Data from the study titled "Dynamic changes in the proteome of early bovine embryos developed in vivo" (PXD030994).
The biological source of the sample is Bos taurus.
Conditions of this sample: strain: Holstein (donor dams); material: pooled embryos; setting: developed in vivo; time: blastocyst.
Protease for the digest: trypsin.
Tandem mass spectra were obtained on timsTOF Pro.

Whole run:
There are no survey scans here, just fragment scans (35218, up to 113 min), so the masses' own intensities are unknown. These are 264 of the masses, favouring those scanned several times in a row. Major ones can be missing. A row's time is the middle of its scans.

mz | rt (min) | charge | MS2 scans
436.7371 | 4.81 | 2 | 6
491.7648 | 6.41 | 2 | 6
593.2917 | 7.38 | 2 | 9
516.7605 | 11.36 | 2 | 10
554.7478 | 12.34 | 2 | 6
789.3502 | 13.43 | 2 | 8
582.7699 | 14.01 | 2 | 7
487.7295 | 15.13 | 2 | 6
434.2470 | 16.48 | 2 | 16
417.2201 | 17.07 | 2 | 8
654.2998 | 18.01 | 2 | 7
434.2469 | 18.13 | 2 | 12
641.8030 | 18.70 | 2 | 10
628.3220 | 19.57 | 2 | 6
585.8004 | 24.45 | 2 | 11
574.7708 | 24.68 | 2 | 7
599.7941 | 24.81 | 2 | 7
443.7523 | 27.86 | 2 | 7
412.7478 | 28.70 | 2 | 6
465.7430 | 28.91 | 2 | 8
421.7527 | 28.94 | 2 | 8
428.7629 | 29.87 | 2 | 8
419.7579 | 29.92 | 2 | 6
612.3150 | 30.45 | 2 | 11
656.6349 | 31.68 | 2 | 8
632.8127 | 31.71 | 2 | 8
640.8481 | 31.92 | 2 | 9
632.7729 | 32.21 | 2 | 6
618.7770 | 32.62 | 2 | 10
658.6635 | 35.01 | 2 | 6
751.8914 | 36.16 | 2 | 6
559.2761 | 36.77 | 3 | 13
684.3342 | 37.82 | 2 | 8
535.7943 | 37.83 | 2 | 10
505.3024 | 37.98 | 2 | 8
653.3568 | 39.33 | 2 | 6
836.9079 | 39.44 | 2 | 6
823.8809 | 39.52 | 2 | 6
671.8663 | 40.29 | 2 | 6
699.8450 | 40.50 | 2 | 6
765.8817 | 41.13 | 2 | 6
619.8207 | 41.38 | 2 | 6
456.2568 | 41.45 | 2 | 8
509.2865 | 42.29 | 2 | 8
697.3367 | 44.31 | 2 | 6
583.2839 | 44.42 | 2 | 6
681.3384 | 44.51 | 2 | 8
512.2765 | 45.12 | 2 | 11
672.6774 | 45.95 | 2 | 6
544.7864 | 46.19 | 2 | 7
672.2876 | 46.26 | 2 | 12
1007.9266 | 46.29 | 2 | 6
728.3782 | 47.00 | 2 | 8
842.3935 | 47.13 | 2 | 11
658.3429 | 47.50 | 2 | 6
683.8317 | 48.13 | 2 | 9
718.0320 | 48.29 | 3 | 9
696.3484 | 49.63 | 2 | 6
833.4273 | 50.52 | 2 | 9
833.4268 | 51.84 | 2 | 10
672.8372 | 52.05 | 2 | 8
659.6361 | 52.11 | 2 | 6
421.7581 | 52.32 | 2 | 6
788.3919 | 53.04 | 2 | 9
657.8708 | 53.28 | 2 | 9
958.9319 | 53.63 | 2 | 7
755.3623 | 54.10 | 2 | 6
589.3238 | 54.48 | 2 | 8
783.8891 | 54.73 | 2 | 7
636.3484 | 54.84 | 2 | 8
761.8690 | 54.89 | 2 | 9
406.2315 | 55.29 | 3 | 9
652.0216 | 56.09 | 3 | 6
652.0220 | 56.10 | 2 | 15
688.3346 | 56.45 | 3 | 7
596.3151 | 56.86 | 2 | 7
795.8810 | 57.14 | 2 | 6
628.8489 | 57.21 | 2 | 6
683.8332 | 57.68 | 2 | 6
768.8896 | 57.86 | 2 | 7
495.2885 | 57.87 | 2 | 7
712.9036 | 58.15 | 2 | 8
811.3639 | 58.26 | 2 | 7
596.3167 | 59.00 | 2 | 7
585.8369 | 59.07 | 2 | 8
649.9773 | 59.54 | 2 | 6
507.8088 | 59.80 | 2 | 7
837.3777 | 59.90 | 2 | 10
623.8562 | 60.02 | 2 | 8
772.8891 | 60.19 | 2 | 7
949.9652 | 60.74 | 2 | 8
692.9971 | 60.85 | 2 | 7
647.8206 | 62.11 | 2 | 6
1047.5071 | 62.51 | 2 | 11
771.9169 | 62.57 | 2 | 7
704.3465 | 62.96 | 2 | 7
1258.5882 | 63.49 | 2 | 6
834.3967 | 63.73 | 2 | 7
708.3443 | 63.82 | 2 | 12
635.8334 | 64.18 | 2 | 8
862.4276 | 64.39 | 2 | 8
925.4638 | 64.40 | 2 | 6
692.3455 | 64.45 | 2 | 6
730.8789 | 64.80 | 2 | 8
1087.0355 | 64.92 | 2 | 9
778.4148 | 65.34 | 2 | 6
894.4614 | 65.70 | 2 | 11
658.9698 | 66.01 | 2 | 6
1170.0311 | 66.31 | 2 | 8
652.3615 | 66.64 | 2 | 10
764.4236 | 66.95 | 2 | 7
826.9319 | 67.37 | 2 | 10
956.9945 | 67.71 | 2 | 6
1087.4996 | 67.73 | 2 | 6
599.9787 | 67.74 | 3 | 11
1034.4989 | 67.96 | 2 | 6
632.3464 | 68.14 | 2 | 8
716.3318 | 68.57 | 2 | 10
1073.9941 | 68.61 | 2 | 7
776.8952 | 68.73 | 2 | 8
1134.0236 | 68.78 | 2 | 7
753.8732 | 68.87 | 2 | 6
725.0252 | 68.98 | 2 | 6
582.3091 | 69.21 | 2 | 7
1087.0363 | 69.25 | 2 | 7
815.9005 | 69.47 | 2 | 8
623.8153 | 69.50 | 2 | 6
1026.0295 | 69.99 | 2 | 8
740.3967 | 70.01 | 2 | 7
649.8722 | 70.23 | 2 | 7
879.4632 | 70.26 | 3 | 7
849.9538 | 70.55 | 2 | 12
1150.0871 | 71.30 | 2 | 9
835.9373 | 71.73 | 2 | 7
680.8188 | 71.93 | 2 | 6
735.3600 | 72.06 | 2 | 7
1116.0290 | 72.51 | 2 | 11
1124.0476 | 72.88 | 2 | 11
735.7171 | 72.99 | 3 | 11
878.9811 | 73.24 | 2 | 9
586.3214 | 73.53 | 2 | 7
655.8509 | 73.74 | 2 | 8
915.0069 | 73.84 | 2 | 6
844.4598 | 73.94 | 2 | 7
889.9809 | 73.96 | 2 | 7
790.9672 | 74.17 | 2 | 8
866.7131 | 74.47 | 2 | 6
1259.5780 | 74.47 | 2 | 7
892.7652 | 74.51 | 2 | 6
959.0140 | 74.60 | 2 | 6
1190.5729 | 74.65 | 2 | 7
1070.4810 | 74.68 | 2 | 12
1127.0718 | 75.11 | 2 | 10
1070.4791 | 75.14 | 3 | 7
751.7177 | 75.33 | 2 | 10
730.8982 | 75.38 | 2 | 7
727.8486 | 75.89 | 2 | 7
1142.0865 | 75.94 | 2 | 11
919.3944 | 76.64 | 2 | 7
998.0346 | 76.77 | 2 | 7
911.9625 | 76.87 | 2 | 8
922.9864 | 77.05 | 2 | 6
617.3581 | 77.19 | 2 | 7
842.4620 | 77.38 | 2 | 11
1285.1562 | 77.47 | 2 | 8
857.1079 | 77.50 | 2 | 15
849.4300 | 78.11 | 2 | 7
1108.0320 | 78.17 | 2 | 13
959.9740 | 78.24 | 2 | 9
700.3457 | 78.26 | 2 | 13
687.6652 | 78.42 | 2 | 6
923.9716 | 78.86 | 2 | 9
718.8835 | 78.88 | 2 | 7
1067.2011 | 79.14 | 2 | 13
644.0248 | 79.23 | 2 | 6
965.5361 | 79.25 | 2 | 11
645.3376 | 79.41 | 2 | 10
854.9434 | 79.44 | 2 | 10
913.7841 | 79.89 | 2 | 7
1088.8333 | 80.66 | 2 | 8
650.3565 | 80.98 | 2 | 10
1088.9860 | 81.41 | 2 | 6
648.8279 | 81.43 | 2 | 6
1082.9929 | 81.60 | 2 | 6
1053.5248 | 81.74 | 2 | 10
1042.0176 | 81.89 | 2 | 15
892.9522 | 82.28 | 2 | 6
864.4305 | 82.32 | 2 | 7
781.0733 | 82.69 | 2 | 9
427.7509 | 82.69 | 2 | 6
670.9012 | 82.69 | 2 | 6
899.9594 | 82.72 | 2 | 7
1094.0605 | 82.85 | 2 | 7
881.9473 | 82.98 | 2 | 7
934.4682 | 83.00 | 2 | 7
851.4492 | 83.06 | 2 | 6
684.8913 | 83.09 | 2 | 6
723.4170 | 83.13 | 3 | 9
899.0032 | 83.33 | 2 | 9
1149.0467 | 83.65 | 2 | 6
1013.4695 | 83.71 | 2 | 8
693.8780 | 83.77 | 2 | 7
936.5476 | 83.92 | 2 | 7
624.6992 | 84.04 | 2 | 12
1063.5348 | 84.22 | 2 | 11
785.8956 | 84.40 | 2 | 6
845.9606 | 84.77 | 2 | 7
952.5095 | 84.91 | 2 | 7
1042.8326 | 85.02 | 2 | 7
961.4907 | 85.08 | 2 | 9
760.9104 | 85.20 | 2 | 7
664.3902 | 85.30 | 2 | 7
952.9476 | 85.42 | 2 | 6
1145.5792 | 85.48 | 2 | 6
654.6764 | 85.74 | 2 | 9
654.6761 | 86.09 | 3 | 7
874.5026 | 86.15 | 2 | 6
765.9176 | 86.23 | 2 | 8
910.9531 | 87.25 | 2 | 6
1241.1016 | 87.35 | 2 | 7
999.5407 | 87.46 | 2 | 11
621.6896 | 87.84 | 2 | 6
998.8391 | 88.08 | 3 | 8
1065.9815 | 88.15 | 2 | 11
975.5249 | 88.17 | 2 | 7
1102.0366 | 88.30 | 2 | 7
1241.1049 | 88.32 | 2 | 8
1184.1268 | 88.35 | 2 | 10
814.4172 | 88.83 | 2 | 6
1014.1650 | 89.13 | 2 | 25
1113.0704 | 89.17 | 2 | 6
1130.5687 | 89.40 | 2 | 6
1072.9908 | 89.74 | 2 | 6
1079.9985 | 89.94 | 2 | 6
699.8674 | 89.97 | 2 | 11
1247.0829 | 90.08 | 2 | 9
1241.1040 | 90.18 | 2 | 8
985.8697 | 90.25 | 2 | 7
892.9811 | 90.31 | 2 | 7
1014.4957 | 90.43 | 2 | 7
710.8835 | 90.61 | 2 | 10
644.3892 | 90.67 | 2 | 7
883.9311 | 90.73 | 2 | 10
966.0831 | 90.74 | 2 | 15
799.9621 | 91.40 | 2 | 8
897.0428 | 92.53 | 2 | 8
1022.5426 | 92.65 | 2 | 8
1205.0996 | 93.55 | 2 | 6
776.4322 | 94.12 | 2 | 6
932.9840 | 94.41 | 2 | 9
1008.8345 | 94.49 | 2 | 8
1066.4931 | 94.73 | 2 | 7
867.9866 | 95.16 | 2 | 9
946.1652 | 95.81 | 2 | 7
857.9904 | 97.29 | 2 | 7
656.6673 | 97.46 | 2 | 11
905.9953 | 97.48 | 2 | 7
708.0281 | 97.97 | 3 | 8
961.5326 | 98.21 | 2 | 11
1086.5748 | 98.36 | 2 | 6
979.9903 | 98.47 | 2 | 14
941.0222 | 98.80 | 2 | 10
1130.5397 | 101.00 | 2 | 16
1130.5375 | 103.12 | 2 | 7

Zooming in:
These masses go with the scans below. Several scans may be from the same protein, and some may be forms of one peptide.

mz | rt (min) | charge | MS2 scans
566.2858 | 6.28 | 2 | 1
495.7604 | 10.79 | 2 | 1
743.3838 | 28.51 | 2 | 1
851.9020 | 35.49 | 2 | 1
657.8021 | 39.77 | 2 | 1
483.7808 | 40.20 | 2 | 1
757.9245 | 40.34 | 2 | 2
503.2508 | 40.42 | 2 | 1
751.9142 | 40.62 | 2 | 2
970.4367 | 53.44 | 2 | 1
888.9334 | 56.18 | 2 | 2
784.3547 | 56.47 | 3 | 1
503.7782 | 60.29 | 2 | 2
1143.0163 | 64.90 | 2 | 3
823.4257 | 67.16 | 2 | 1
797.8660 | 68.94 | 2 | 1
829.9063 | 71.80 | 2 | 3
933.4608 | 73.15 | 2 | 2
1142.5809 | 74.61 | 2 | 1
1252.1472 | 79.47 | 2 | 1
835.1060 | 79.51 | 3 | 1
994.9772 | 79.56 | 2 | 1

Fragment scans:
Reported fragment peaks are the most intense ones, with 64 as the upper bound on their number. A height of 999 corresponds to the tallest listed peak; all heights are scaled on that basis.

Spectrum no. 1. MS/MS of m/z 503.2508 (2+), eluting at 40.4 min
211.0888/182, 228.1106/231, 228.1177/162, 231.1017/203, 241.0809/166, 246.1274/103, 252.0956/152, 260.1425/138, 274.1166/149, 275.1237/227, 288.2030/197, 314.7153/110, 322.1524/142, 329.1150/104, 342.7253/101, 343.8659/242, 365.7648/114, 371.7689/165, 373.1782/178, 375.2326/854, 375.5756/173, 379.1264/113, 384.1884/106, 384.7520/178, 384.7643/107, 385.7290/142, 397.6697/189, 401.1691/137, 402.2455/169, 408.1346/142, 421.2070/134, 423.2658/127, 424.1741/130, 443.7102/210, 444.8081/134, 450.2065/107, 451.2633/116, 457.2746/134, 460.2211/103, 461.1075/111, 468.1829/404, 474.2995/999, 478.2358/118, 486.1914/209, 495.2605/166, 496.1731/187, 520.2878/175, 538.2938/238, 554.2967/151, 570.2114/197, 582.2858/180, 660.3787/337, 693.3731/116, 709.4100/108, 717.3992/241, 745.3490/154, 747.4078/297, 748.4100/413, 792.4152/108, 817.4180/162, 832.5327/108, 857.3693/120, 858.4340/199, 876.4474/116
Peak annotations:
m/z 288.2030: y2
m/z 375.2326: y3
m/z 474.2995: y4
m/z 660.3787: y5
m/z 747.4078: y6
m/z 876.4474: y7
m/z 457.2746: y4-NH3
m/z 858.4340: y7-H2O
m/z 241.0809: b2-H2O
Proposed peptide: EESWVSIR
Certainty: confident, 99%
Other possibilities: -
Protein: A-kinase anchoring protein 12 (AKAP12, A0A3Q1MSB2)

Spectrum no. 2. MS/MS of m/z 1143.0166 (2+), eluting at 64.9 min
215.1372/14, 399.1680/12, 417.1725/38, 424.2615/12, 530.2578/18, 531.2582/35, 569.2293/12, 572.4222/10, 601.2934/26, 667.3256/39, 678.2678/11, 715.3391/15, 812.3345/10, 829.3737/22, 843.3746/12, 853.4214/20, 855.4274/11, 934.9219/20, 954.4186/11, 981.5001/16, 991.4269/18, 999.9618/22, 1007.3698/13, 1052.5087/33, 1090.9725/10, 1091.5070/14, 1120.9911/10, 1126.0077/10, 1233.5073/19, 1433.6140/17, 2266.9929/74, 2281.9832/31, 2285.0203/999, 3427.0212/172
Peak annotations:
m/z 667.3256: y5
m/z 853.4214: y7
m/z 981.5001: y8
m/z 1052.5087: y9
m/z 934.9219: y16++
m/z 417.1725: b3
m/z 530.2578: b4
m/z 601.2934: b5
m/z 715.3391: b6
m/z 829.3737: b7
m/z 1233.5073: b10
m/z 399.1680: b3-H2O
m/z 812.3345: b7-NH3
m/z 2285.0203: precursor
Proposed peptide: TWELANNM(+15.99)QEAQSVDEIYK
Certainty: confident, 99%
Other possibilities: -
Protein: COP9 signalosome complex subunit 5 (COPS5, F1MBP8)

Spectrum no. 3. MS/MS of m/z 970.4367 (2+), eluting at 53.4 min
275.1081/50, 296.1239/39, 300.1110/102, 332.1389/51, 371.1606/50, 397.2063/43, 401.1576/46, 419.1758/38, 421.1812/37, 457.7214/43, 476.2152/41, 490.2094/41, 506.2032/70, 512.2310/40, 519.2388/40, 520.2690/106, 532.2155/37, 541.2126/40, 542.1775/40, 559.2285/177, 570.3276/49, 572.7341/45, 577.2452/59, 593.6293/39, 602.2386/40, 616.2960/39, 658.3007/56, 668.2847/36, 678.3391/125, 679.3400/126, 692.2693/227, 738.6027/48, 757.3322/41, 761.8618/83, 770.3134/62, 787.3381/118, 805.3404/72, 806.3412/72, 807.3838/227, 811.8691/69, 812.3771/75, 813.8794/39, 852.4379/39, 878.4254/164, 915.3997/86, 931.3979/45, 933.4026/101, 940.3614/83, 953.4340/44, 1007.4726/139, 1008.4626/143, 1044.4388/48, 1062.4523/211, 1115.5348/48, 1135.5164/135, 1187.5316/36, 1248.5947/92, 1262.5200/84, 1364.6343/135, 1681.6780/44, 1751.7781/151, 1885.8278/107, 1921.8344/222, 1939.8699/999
Peak annotations:
m/z 520.2690: y4
m/z 678.3391: y6
m/z 807.3838: y7
m/z 878.4254: y8
m/z 1007.4726: y9
m/z 1135.5164: y10
m/z 1248.5947: y11
m/z 811.8691: y15++
m/z 1751.7781: y16
m/z 419.1758: b4
m/z 506.2032: b5
m/z 577.2452: b6
m/z 692.2693: b7
m/z 805.3404: b8
m/z 933.4026: b9
m/z 1062.4523: b10
m/z 1262.5200: b12
m/z 616.2960: y11-NH3++
m/z 300.1110: b3-H2O
m/z 401.1576: b4-H2O
m/z 559.2285: b6-H2O
m/z 787.3381: b8-H2O
m/z 915.3997: b9-H2O
m/z 1044.4388: b10-H2O
m/z 332.1389: internal TET
m/z 806.3412: b8 M+1
m/z 812.3771: y15++ M+1
Proposed peptide: STETSADLQEAESAEMLK
Certainty: confident, 99%
Other possibilities: -
Protein: A-kinase anchoring protein 12 (AKAP12, A0A3Q1MSB2)

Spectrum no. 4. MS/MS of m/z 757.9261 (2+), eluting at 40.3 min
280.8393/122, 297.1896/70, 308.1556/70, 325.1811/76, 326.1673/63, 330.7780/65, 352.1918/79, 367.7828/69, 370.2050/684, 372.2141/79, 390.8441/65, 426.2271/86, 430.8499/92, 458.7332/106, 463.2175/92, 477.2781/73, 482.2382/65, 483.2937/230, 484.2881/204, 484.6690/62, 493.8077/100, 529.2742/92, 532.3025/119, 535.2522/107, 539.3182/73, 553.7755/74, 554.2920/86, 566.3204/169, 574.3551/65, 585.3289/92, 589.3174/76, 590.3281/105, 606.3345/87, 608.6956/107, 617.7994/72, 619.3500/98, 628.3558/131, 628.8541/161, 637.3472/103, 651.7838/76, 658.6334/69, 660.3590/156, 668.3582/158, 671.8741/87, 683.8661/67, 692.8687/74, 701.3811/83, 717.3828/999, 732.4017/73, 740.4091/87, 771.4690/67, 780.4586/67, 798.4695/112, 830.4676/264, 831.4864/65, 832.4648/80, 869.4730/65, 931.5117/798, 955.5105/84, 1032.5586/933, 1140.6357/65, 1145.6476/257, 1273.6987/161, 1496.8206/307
Peak annotations:
m/z 589.3174: y6
m/z 660.3590: y7
m/z 717.3828: y8
m/z 830.4676: y9
m/z 931.5117: y10
m/z 1032.5586: y11
m/z 1145.6476: y12
m/z 1273.6987: y13
m/z 637.3472: y13++
m/z 701.3811: y14++
m/z 370.2050: b3
m/z 483.2937: b4
m/z 798.4695: b7
m/z 628.3558: y13-H2O++
m/z 692.8687: y14-NH3++
m/z 352.1918: b3-H2O
m/z 566.3204: b5-H2O
m/z 668.3582: b6-NH3
m/z 780.4586: b7-H2O
m/z 628.8541: y13-H2O++ M+1
Proposed peptide: IQQLTTLGAAQATAK
Certainty: confident, 99%
Other possibilities: -
Protein: Prefoldin subunit 5 (PFDN5, Q8HYI9)

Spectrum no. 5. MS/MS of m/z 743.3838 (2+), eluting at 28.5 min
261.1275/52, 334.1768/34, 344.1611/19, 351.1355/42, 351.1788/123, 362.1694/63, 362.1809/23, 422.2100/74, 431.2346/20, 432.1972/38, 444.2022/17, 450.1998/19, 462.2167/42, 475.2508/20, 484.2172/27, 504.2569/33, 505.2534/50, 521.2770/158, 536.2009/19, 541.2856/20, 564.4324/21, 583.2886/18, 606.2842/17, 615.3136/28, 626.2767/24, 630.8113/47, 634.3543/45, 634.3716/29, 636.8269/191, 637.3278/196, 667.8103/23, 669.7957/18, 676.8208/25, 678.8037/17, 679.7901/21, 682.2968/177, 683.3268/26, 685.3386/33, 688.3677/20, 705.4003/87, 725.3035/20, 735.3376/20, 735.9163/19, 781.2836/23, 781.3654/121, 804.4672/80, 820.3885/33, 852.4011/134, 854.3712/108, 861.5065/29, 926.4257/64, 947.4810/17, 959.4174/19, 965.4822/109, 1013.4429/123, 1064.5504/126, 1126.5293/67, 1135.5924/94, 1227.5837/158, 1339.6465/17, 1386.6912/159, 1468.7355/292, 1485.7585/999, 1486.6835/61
Peak annotations:
m/z 462.2167: y4
m/z 682.2968: y6
m/z 781.3654: y7
m/z 852.4011: y8
m/z 965.4822: y9
m/z 1064.5504: y10
m/z 1135.5924: y11
m/z 636.8269: y12++
m/z 1386.6912: y13
m/z 351.1788: b3
m/z 422.2100: b4
m/z 521.2770: b5
m/z 634.3716: b6
m/z 705.4003: b7
m/z 804.4672: b8
m/z 541.2856: b11++
m/z 1339.6465: b13
m/z 444.2022: y4-H2O
m/z 947.4810: y9-H2O
m/z 685.3386: y13-NH3++
m/z 504.2569: b5-NH3
m/z 688.3677: b7-NH3
m/z 1485.7585: precursor
m/z 637.3278: y12++ M+1
Proposed peptide: VNHAVLAVGYGEEK
Certainty: confident, 99%
Other possibilities: -
Protein: Pro-cathepsin H (CTSH, Q3T0I2)

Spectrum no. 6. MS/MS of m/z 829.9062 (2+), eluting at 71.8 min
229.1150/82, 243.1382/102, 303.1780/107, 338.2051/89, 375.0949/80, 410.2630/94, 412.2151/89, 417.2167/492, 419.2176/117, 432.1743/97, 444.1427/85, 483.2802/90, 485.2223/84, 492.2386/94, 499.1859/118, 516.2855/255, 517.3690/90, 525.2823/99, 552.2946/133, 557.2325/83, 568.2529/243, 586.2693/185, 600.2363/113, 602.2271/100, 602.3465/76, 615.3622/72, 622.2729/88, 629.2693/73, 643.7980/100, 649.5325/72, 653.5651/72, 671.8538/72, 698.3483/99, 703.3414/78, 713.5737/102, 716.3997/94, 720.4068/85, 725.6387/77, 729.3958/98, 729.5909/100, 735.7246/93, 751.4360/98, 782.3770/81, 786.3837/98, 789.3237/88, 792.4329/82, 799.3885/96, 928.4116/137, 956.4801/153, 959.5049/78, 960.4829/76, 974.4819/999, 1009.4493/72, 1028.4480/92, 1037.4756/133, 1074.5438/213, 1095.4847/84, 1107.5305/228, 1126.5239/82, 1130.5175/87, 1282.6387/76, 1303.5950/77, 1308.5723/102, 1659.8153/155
Peak annotations:
m/z 303.1780: y2
m/z 417.2167: y3
m/z 516.2855: y4
m/z 615.3622: y5
m/z 716.3997: y6
m/z 974.4819: y8
m/z 1303.5950: y11
m/z 586.2693: b5
m/z 956.4801: y8-H2O
m/z 643.7980: y11-NH3++
m/z 338.2051: b3-H2O
m/z 568.2529: b5-H2O
Proposed peptide: ELLDDVEETVVNQR
Certainty: confident, 99%
Other possibilities: -
Protein: RNA-binding protein 34 (RBM34, F6QT33)

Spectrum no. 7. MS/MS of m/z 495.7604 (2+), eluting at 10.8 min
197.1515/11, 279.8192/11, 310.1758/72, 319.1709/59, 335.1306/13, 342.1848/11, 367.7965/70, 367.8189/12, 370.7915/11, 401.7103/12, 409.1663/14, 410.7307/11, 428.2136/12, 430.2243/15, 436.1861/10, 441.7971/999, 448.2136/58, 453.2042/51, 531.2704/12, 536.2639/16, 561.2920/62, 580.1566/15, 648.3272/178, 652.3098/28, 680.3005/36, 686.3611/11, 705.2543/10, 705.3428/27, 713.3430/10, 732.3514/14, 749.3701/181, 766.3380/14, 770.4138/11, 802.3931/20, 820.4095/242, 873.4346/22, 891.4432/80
Peak annotations:
m/z 319.1709: y3
m/z 448.2136: y4
m/z 561.2920: y5
m/z 648.3272: y6
m/z 749.3701: y7
m/z 820.4095: y8
m/z 891.4432: y9
m/z 430.2243: b5
m/z 732.3514: y7-NH3
m/z 802.3931: y8-H2O
m/z 401.7103: y8-H2O++
m/z 873.4346: y9-H2O
Proposed peptide: VAATSIEGSR
Certainty: confident, 99%
Other possibilities: -
Protein: A-kinase anchoring protein 12 (AKAP12, A0A3Q1MSB2)

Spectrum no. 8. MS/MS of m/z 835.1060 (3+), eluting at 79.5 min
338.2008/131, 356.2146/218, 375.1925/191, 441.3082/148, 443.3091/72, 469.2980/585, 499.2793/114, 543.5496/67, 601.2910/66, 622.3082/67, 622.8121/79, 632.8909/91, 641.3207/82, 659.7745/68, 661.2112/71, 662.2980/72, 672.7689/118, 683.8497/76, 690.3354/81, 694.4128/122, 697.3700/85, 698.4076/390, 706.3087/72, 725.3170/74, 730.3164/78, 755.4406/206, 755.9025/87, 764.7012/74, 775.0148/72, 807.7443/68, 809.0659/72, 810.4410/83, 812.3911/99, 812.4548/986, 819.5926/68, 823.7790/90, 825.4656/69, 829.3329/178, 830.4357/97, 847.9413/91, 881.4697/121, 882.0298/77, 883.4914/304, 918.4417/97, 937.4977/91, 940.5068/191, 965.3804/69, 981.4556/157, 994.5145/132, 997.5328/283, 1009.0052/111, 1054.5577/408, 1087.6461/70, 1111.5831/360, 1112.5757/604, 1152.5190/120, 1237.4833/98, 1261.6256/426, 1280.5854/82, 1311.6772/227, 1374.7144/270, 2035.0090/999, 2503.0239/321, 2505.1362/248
Peak annotations:
m/z 375.1925: y3
m/z 698.4076: y6
m/z 755.4406: y7
m/z 812.4548: y8
m/z 883.4914: y9
m/z 940.5068: y10
m/z 997.5328: y11
m/z 499.2793: y11++
m/z 1054.5577: y12
m/z 1111.5831: y13
m/z 1311.6772: y15
m/z 847.9413: y20++
m/z 2035.0090: y23
m/z 356.2146: b3
m/z 469.2980: b4
m/z 694.4128: b6
m/z 937.4977: b9
m/z 994.5145: b10
m/z 1009.0052: y23-H2O++
m/z 338.2008: b3-H2O
m/z 1261.6256: b13-H2O
m/z 1374.7144: b14-H2O
Proposed peptide: ELLLPQDAGGPTSLGGGGAGGPLLAER
Certainty: confident, 99%
Other possibilities: -
Protein: Zinc finger and BTB domain containing 10 (ZBTB10, F1MZB7)

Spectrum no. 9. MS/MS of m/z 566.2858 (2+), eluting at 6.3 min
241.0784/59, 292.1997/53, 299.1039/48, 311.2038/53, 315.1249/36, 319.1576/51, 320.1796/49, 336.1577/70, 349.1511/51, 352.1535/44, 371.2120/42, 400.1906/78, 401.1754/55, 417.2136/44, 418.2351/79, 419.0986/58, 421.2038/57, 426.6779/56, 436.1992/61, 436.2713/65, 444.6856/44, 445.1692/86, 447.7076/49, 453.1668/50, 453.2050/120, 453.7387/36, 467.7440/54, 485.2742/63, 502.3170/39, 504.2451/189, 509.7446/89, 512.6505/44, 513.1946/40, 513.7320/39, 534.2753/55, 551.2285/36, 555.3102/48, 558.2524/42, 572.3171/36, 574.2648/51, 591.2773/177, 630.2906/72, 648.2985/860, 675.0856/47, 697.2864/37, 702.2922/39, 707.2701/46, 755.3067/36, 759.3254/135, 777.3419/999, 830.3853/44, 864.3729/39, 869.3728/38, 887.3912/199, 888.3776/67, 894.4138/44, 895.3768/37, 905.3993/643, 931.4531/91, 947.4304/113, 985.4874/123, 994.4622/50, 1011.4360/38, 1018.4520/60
Peak annotations:
m/z 417.2136: y3
m/z 504.2451: y4
m/z 591.2773: y5
m/z 648.2985: y6
m/z 777.3419: y7
m/z 905.3993: y8
m/z 453.2050: y8++
m/z 509.7446: y9++
m/z 400.1906: y3-NH3
m/z 630.2906: y6-H2O
m/z 759.3254: y7-H2O
m/z 887.3912: y8-H2O
m/z 888.3776: y8-NH3
m/z 444.6856: y8-NH3++
m/z 315.1249: internal QEG
Proposed peptide: LLQEGSSNQR
Certainty: confident, 99%
Other possibilities: -
Protein: Eukaryotic translation initiation factor 4 gamma 1 (EIF4G1, F1MX04)

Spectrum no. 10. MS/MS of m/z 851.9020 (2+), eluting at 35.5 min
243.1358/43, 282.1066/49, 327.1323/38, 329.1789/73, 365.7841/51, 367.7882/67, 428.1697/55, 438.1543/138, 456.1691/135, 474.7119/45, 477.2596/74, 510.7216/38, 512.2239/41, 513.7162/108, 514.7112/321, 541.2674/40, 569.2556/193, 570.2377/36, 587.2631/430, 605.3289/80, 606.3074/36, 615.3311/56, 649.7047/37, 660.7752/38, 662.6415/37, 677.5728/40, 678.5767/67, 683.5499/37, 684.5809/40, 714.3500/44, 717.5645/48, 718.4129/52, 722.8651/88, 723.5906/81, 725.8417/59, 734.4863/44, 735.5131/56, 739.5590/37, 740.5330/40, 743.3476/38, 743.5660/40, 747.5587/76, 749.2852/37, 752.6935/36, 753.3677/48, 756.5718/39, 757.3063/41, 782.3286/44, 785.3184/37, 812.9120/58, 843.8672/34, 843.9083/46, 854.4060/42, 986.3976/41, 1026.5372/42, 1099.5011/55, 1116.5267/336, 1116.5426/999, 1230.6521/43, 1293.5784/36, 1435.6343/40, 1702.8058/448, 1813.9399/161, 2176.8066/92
Peak annotations:
m/z 477.2596: y4
m/z 605.3289: y5
m/z 718.4129: y6
m/z 1116.5426: y10
m/z 615.3311: y11++
m/z 722.8651: y13++
m/z 587.2631: b5
m/z 606.3074: y11-H2O++
m/z 714.3500: y13-NH3++
m/z 456.1691: b4-H2O
m/z 569.2556: b5-H2O
m/z 570.2377: b5-NH3
m/z 782.3286: b7-NH3
m/z 1702.8058: precursor
m/z 329.1789: internal SQL
Proposed peptide: EESQLPDDAIQTTQK
Certainty: probable, 90%
Other possibilities: -
Protein: A-kinase anchoring protein 12 (AKAP12, A0A3Q1MSB2)

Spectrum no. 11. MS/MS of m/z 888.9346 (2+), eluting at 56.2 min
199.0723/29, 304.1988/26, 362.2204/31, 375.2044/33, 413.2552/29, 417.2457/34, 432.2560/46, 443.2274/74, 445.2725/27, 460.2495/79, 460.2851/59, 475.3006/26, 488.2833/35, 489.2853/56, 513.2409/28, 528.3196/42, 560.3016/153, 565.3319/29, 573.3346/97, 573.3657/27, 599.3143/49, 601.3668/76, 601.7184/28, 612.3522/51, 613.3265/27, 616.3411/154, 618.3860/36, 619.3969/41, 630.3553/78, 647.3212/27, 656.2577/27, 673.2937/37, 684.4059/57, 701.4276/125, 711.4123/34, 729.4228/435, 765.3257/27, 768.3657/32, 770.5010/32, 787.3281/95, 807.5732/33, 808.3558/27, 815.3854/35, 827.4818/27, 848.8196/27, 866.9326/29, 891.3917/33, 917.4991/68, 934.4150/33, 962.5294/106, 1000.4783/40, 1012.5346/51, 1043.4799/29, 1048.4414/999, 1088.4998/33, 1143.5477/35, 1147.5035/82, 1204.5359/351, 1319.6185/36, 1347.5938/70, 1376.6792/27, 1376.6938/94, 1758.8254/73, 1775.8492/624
Peak annotations:
m/z 765.3257: y7
m/z 1048.4414: y10
m/z 1147.5035: y11
m/z 1204.5359: y12
m/z 768.3657: y15++
m/z 460.2495: b4
m/z 573.3346: b5
m/z 630.3553: b6
m/z 729.4228: b7
m/z 1012.5346: b10
m/z 443.2274: b4-NH3
m/z 612.3522: b6-H2O
m/z 613.3265: b6-NH3
m/z 711.4123: b7-H2O
m/z 432.2560: a4
m/z 701.4276: a7
m/z 417.2457: internal FLGV
Proposed peptide: LQAFLGVPGEGQGC(+57.02)TSR
Certainty: probable, 90%
Other possibilities: -
Protein: Angiotensinogen (AGT, P01017)

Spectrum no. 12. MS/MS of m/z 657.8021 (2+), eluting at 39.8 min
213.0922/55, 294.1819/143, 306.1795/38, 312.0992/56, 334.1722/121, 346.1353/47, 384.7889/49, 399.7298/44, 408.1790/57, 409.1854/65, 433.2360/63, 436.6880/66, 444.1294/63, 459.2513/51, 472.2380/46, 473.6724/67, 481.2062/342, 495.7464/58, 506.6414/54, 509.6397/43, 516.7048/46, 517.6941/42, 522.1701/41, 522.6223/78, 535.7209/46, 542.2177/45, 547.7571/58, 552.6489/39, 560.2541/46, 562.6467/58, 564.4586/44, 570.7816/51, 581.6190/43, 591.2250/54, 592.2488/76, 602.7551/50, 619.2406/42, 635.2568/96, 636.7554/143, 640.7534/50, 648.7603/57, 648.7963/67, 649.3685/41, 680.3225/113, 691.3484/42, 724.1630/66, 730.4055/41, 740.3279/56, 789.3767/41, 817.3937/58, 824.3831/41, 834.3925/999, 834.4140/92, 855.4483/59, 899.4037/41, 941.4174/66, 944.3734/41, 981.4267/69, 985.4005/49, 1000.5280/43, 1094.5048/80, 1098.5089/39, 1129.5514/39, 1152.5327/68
Peak annotations:
m/z 294.1819: y2
m/z 680.3225: y6
m/z 834.3925: y8
m/z 981.4267: y9
m/z 1094.5048: y10
m/z 547.7571: y10++
m/z 334.1722: b3
m/z 481.2062: b4
m/z 409.1854: y8-NH3++
m/z 560.2541: b5-H2O
m/z 306.1795: a3
m/z 648.7963: precursor-H2O++
Proposed peptide: YGLM(+15.99)PGPSSDFK
Certainty: probable, 90%
Other possibilities: -
Protein: Zinc finger and BTB domain containing 10 (ZBTB10, F1MZB7)

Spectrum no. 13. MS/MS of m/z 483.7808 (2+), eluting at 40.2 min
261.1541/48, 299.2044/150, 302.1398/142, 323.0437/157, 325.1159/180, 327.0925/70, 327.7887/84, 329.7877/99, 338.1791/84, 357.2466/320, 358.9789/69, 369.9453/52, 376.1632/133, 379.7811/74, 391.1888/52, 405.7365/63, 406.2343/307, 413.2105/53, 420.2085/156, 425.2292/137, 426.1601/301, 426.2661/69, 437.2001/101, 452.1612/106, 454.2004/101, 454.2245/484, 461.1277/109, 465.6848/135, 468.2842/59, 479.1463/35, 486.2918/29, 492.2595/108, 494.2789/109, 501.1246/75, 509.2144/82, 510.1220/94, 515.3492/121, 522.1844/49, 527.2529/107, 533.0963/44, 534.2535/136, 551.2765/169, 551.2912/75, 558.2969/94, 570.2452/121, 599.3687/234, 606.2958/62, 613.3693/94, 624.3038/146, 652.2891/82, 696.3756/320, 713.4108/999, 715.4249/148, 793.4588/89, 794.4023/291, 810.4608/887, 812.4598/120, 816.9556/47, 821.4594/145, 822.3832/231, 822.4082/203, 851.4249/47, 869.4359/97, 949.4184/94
Peak annotations:
m/z 357.2466: y3
m/z 486.2918: y4
m/z 599.3687: y5
m/z 713.4108: y6
m/z 810.4608: y7
m/z 405.7365: y7++
m/z 468.2842: y4-H2O
m/z 696.3756: y6-NH3
m/z 454.2245: internal PNLE
m/z 551.2765: internal PNLEP
Proposed peptide: GVPNLEPIK
Certainty: confident, 99%
Other possibilities: -
Protein: GAGE domain-containing protein (LOC100848555, A0A3Q1MN52)

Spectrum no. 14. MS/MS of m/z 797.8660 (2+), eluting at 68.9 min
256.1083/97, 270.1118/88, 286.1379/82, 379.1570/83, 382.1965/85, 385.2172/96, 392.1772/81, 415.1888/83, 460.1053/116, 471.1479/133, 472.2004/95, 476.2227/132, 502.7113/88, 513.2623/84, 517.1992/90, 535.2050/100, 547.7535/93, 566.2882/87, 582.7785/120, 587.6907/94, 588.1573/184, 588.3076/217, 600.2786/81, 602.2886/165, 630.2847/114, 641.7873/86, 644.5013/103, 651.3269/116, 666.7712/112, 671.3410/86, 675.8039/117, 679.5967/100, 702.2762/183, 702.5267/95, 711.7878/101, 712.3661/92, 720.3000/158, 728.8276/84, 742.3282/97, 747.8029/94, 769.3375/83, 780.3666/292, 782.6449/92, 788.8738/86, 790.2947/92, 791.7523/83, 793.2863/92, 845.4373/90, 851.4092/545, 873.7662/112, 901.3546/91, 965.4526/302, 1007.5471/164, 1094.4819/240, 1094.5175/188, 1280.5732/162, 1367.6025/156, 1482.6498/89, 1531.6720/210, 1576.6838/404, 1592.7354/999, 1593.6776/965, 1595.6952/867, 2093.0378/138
Peak annotations:
m/z 651.3269: y5
m/z 780.3666: y6
m/z 851.4092: y7
m/z 965.4526: y8
m/z 547.7535: y9++
m/z 1280.5732: y10
m/z 1367.6025: y11
m/z 630.2847: b5
m/z 602.2886: a5
m/z 517.1992: internal NSWE
Proposed peptide: INSWENAEDFLEK
Certainty: confident, 99%
Other possibilities: -
Protein: Nucleolar GTP-binding protein 2 (GNL2, F1MDN8)

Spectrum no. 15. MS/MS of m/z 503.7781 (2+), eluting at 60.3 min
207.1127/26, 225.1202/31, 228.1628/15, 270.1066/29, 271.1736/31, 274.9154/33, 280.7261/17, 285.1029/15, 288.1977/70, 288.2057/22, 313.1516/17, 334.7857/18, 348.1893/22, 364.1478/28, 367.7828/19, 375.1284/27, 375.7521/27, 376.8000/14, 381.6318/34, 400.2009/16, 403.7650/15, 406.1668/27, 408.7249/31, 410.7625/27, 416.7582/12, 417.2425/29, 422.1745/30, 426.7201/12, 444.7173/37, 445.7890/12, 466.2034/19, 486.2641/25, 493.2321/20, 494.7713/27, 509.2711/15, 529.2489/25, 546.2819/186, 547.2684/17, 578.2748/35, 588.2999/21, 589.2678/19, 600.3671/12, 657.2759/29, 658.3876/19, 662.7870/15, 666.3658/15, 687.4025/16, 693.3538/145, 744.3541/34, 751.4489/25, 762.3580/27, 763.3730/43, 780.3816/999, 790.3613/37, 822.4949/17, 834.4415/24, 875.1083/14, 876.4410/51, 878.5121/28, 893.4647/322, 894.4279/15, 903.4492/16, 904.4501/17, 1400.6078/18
Peak annotations:
m/z 288.2057: y2
m/z 417.2425: y3
m/z 546.2819: y4
m/z 693.3538: y5
m/z 780.3816: y6
m/z 893.4647: y7
m/z 271.1736: y2-NH3
m/z 876.4410: y7-NH3
m/z 494.7713: precursor-H2O++
m/z 348.1893: internal LSF
m/z 364.1478: internal SFE
Proposed peptide: LLSFEELR
Certainty: confident, 99%
Other possibilities: -
Protein: Eukaryotic translation initiation factor 4 gamma 1 (EIF4G1, F1MX04)

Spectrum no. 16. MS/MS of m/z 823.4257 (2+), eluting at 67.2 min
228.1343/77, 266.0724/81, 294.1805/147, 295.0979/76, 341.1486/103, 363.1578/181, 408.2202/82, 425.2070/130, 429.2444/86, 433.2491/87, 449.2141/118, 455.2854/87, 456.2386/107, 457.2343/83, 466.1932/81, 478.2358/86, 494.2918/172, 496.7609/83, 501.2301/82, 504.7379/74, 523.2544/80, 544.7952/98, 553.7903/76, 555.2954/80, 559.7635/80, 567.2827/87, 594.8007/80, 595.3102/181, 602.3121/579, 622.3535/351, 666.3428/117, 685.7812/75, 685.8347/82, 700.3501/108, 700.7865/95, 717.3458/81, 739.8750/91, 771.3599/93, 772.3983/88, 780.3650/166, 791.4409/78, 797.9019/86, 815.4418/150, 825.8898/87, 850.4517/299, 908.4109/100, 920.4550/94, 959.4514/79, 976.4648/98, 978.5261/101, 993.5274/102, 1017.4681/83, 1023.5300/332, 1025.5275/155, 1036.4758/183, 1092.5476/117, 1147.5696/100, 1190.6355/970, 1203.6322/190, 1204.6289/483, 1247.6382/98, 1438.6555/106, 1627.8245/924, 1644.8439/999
Peak annotations:
m/z 294.1805: y2
m/z 494.2918: y4
m/z 622.3535: y5
m/z 850.4517: y7
m/z 978.5261: y8
m/z 553.7903: y9++
m/z 1203.6322: y10
m/z 602.3121: y10++
m/z 544.7952: y9-H2O++
m/z 425.2070: b4-H2O
m/z 523.2544: b5-NH3
m/z 908.4109: b8-NH3
Proposed peptide: QLSNPQQEVQSIFK
Certainty: confident, 99%
Other possibilities: -
Protein: AP-2 complex subunit alpha-2 (AP2A2, Q0VCK5)

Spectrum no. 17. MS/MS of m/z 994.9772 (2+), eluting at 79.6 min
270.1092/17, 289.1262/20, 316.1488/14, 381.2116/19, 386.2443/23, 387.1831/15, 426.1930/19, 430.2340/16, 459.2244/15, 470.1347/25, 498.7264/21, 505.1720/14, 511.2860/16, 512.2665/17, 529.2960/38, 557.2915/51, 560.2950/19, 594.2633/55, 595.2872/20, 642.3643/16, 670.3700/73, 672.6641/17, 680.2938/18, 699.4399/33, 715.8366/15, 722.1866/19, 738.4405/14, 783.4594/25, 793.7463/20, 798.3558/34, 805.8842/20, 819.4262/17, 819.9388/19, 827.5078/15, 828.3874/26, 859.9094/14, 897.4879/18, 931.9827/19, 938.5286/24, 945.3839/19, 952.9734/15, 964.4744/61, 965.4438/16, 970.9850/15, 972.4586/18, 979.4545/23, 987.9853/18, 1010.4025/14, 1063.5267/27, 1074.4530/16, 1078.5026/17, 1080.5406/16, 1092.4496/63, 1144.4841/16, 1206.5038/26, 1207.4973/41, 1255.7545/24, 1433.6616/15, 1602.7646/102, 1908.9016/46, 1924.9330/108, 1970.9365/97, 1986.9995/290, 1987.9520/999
Peak annotations:
m/z 594.2633: y4
m/z 798.3558: y6
m/z 945.3839: y7
m/z 1092.4496: y8
m/z 1206.5038: y9
m/z 1602.7646: y13
m/z 387.1831: b4
m/z 557.2915: b6
m/z 670.3700: b7
m/z 783.4594: b8
m/z 897.4879: b9
m/z 270.1092: b3-H2O
m/z 426.1930: b5-H2O
m/z 529.2960: a6
Proposed peptide: ASEVGLLLNFM(+15.99)GFHM(+15.99)YK
Certainty: confident, 99%
Other possibilities: -
Protein: Angiotensinogen (AGT, P01017)

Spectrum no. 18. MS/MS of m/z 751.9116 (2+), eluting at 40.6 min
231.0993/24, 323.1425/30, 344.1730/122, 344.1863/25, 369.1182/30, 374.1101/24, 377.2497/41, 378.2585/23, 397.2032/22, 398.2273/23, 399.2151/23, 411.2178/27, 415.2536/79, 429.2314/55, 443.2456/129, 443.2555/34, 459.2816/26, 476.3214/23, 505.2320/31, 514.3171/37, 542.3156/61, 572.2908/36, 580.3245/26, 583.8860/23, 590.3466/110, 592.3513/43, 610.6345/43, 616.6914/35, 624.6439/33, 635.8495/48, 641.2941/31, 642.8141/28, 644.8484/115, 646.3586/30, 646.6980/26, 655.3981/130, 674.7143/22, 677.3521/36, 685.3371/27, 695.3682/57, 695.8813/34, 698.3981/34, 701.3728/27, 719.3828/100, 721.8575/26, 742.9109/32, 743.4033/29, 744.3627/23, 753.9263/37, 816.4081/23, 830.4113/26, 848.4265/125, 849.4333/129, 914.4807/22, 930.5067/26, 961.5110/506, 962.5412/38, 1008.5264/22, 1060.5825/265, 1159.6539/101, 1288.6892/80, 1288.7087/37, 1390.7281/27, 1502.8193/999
Peak annotations:
m/z 590.3466: y5
m/z 719.3828: y6
m/z 848.4265: y7
m/z 961.5110: y8
m/z 1060.5825: y9
m/z 1159.6539: y10
m/z 580.3245: y10++
m/z 1288.7087: y11
m/z 644.8484: y11++
m/z 695.3682: y12++
m/z 344.1863: b3
m/z 443.2456: b4
m/z 542.3156: b5
m/z 655.3981: b6
m/z 701.3728: y6-H2O
m/z 830.4113: y7-H2O
m/z 635.8495: y11-H2O++
m/z 415.2536: a4
m/z 514.3171: a5
m/z 742.9109: precursor-H2O++
m/z 743.4033: precursor-NH3++
m/z 1502.8193: precursor
m/z 429.2314: internal TEVV
m/z 849.4333: y7 M+1
Proposed peptide: ITEVVLEEDVTKK
Certainty: confident, 99%
Other possibilities: -
Protein: A-kinase anchoring protein 12 (AKAP12, A0A3Q1MSB2)

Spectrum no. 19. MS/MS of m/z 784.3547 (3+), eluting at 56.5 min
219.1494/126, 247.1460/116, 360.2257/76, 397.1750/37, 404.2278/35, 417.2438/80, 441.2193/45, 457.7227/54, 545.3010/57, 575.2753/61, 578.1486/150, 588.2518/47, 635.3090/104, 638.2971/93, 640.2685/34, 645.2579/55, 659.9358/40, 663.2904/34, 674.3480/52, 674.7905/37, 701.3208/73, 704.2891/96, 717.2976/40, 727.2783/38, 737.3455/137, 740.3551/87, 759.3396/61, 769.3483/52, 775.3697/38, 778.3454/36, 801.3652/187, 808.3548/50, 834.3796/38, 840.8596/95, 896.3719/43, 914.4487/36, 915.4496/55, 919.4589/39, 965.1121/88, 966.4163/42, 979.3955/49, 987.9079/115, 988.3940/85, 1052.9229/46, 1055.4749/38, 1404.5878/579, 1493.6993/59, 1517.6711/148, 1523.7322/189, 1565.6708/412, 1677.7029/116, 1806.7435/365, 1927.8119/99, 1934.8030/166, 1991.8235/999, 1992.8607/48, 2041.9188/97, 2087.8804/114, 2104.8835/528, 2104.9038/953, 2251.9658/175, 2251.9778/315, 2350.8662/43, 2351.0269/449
Peak annotations:
m/z 441.2193: y3
m/z 588.2518: y4
m/z 801.3652: y6
m/z 914.4487: y7
m/z 457.7227: y7++
m/z 1404.5878: y12
m/z 1517.6711: y13
m/z 759.3396: y13++
m/z 1677.7029: y14
m/z 1806.7435: y15
m/z 1934.8030: y16
m/z 1991.8235: y17
m/z 2104.9038: y18
m/z 2251.9778: y19
m/z 247.1460: b2
m/z 360.2257: b3
m/z 417.2438: b4
m/z 545.3010: b5
m/z 674.3480: b6
m/z 834.3796: b7
m/z 638.2971: y5-CH4SO
m/z 987.9079: y17-NH3++
m/z 2087.8804: y18-NH3
m/z 219.1494: a2
m/z 778.3454: precursor-H2O+++
m/z 2351.0269: precursor
Proposed peptide: VFIGQEC(+57.02)IGGC(+57.02)TDLVNM(+15.99)HER
Certainty: confident, 99%
Other possibilities: -
Protein: Glutaredoxin-1 (GLRX, P10575)

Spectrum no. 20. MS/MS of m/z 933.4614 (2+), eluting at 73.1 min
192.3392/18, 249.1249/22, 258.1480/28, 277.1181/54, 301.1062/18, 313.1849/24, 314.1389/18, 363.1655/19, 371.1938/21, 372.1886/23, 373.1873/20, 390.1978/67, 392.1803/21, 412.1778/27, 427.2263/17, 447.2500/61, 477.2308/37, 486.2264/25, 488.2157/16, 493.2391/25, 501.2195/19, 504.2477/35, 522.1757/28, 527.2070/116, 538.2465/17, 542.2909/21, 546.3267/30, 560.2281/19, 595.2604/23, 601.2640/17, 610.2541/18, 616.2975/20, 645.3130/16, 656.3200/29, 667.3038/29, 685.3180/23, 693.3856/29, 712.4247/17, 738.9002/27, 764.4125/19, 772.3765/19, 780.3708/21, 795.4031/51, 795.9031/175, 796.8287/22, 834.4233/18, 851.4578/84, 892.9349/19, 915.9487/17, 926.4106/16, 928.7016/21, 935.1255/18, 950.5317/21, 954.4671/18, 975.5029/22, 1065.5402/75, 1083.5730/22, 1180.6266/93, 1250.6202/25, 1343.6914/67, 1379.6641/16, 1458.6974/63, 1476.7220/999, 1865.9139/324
Peak annotations:
m/z 447.2500: y4
m/z 546.3267: y5
m/z 693.3856: y6
m/z 764.4125: y7
m/z 851.4578: y8
m/z 950.5317: y9
m/z 1065.5402: y10
m/z 1250.6202: y12
m/z 1379.6641: y13
m/z 1476.7220: y14
m/z 795.4031: y15++
m/z 277.1181: b2
m/z 390.1978: b3
m/z 616.2975: b5
m/z 258.1480: y2-NH3
m/z 834.4233: y8-NH3
m/z 1458.6974: y14-H2O
m/z 372.1886: b3-H2O
m/z 249.1249: a2
m/z 1865.9139: precursor
m/z 412.1778: internal PEGQ
m/z 527.2070: internal PEGQD
Proposed peptide: EFLPEGQDVSAFVTAQK
Certainty: confident, 99%
Other possibilities: -
Protein: Eukaryotic translation initiation factor 4 gamma 1 (EIF4G1, F1MX04)

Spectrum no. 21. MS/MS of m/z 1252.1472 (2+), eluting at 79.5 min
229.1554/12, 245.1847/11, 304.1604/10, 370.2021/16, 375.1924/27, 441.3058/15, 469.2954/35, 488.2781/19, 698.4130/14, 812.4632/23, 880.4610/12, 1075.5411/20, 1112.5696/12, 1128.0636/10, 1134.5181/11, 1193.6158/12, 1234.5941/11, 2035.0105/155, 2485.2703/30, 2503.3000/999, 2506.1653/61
Same neutral mass as scan 8, in a different charge state and at about the same time. Recurring here: that scan's b4, y3, y6, y8 and y23.
Peak annotations:
m/z 304.1604: y2
m/z 375.1924: y3
m/z 488.2781: y4
m/z 698.4130: y6
m/z 812.4632: y8
m/z 2035.0105: y23
m/z 469.2954: b4
m/z 880.4610: b8
m/z 441.3058: a4
m/z 2503.3000: precursor
Proposed peptide: ELLLPQDAGGPTSLGGGGAGGPLLAER
Certainty: probable, 90%
Other possibilities: -
Protein: Zinc finger and BTB domain containing 10 (ZBTB10, F1MZB7)

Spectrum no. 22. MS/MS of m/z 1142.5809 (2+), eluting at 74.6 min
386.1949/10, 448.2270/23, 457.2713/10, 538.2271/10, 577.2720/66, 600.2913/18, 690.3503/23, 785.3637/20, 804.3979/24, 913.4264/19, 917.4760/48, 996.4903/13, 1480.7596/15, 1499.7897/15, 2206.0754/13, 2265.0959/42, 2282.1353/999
Peak annotations:
m/z 448.2270: y3
m/z 577.2720: y4
m/z 690.3503: y5
m/z 804.3979: y6
m/z 917.4760: y7
m/z 1499.7897: y12
m/z 386.1949: b4
m/z 600.2913: b6
m/z 785.3637: b9
m/z 913.4264: b10
m/z 1480.7596: b15
Proposed peptide: VASQVDGGAQVQQVLNIEC(+57.02)LR
Certainty: probable, 90%
Other possibilities: -
Protein: AP-2 complex subunit alpha (AP2A2, A0A3Q1LIW3)

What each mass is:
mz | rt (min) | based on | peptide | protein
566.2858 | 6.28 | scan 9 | LLQEGSSNQR | EIF4G1
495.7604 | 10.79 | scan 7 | VAATSIEGSR | AKAP12
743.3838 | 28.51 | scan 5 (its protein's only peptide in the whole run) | VNHAVLAVGYGEEK | CTSH (rests on one peptide)
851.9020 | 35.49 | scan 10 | EESQLPDDAIQTTQK | AKAP12
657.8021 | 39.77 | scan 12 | YGLM(+15.99)PGPSSDFK | ZBTB10
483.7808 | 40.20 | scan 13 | GVPNLEPIK | GAGE domain-containing protein (A0A3Q1MN52)
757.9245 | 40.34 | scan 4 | IQQLTTLGAAQATAK | PFDN5
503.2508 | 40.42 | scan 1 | EESWVSIR | AKAP12
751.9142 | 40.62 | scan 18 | ITEVVLEEDVTKK | AKAP12
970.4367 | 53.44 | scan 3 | STETSADLQEAESAEMLK | AKAP12
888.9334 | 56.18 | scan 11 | LQAFLGVPGEGQGC(+57.02)TSR | AGT
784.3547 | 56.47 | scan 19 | VFIGQEC(+57.02)IGGC(+57.02)TDLVNM(+15.99)HER | GLRX
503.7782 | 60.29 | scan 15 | LLSFEELR | EIF4G1
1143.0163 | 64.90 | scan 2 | TWELANNM(+15.99)QEAQSVDEIYK | COPS5
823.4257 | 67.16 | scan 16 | QLSNPQQEVQSIFK | AP2A2
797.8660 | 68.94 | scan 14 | INSWENAEDFLEK | GNL2
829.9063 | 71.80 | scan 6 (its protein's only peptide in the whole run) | ELLDDVEETVVNQR | RBM34 (rests on one peptide)
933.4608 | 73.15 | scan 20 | EFLPEGQDVSAFVTAQK | EIF4G1
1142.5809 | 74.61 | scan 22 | VASQVDGGAQVQQVLNIEC(+57.02)LR | AP2A2
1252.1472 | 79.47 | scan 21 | ELLLPQDAGGPTSLGGGGAGGPLLAER | ZBTB10
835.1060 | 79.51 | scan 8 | ELLLPQDAGGPTSLGGGGAGGPLLAER | ZBTB10
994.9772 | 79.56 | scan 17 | ASEVGLLLNFM(+15.99)GFHM(+15.99)YK | AGT

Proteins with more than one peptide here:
- Scans 1, 3, 7, 10 and 18: 5 peptides of A-kinase anchoring protein 12 (AKAP12, A0A3Q1MSB2). These scans cover residues 420-437, 776-783, 1018-1032, 1262-1274 and 1605-1614 of its 1740 residues.
- Scans 8, 12 and 21: 2 peptides of Zinc finger and BTB domain containing 10 (ZBTB10, F1MZB7). These scans cover residues 90-116 and 660-671 of its 870 residues.
- Scans 9, 15 and 20: 3 peptides of Eukaryotic translation initiation factor 4 gamma 1 (EIF4G1, F1MX04). These scans cover residues 1412-1428, 1444-1451 and 1457-1466 of its 1607 residues.
- Scans 11 and 17: 2 peptides of Angiotensinogen (AGT, P01017). These scans cover residues 94-110 and 148-164 of its 476 residues.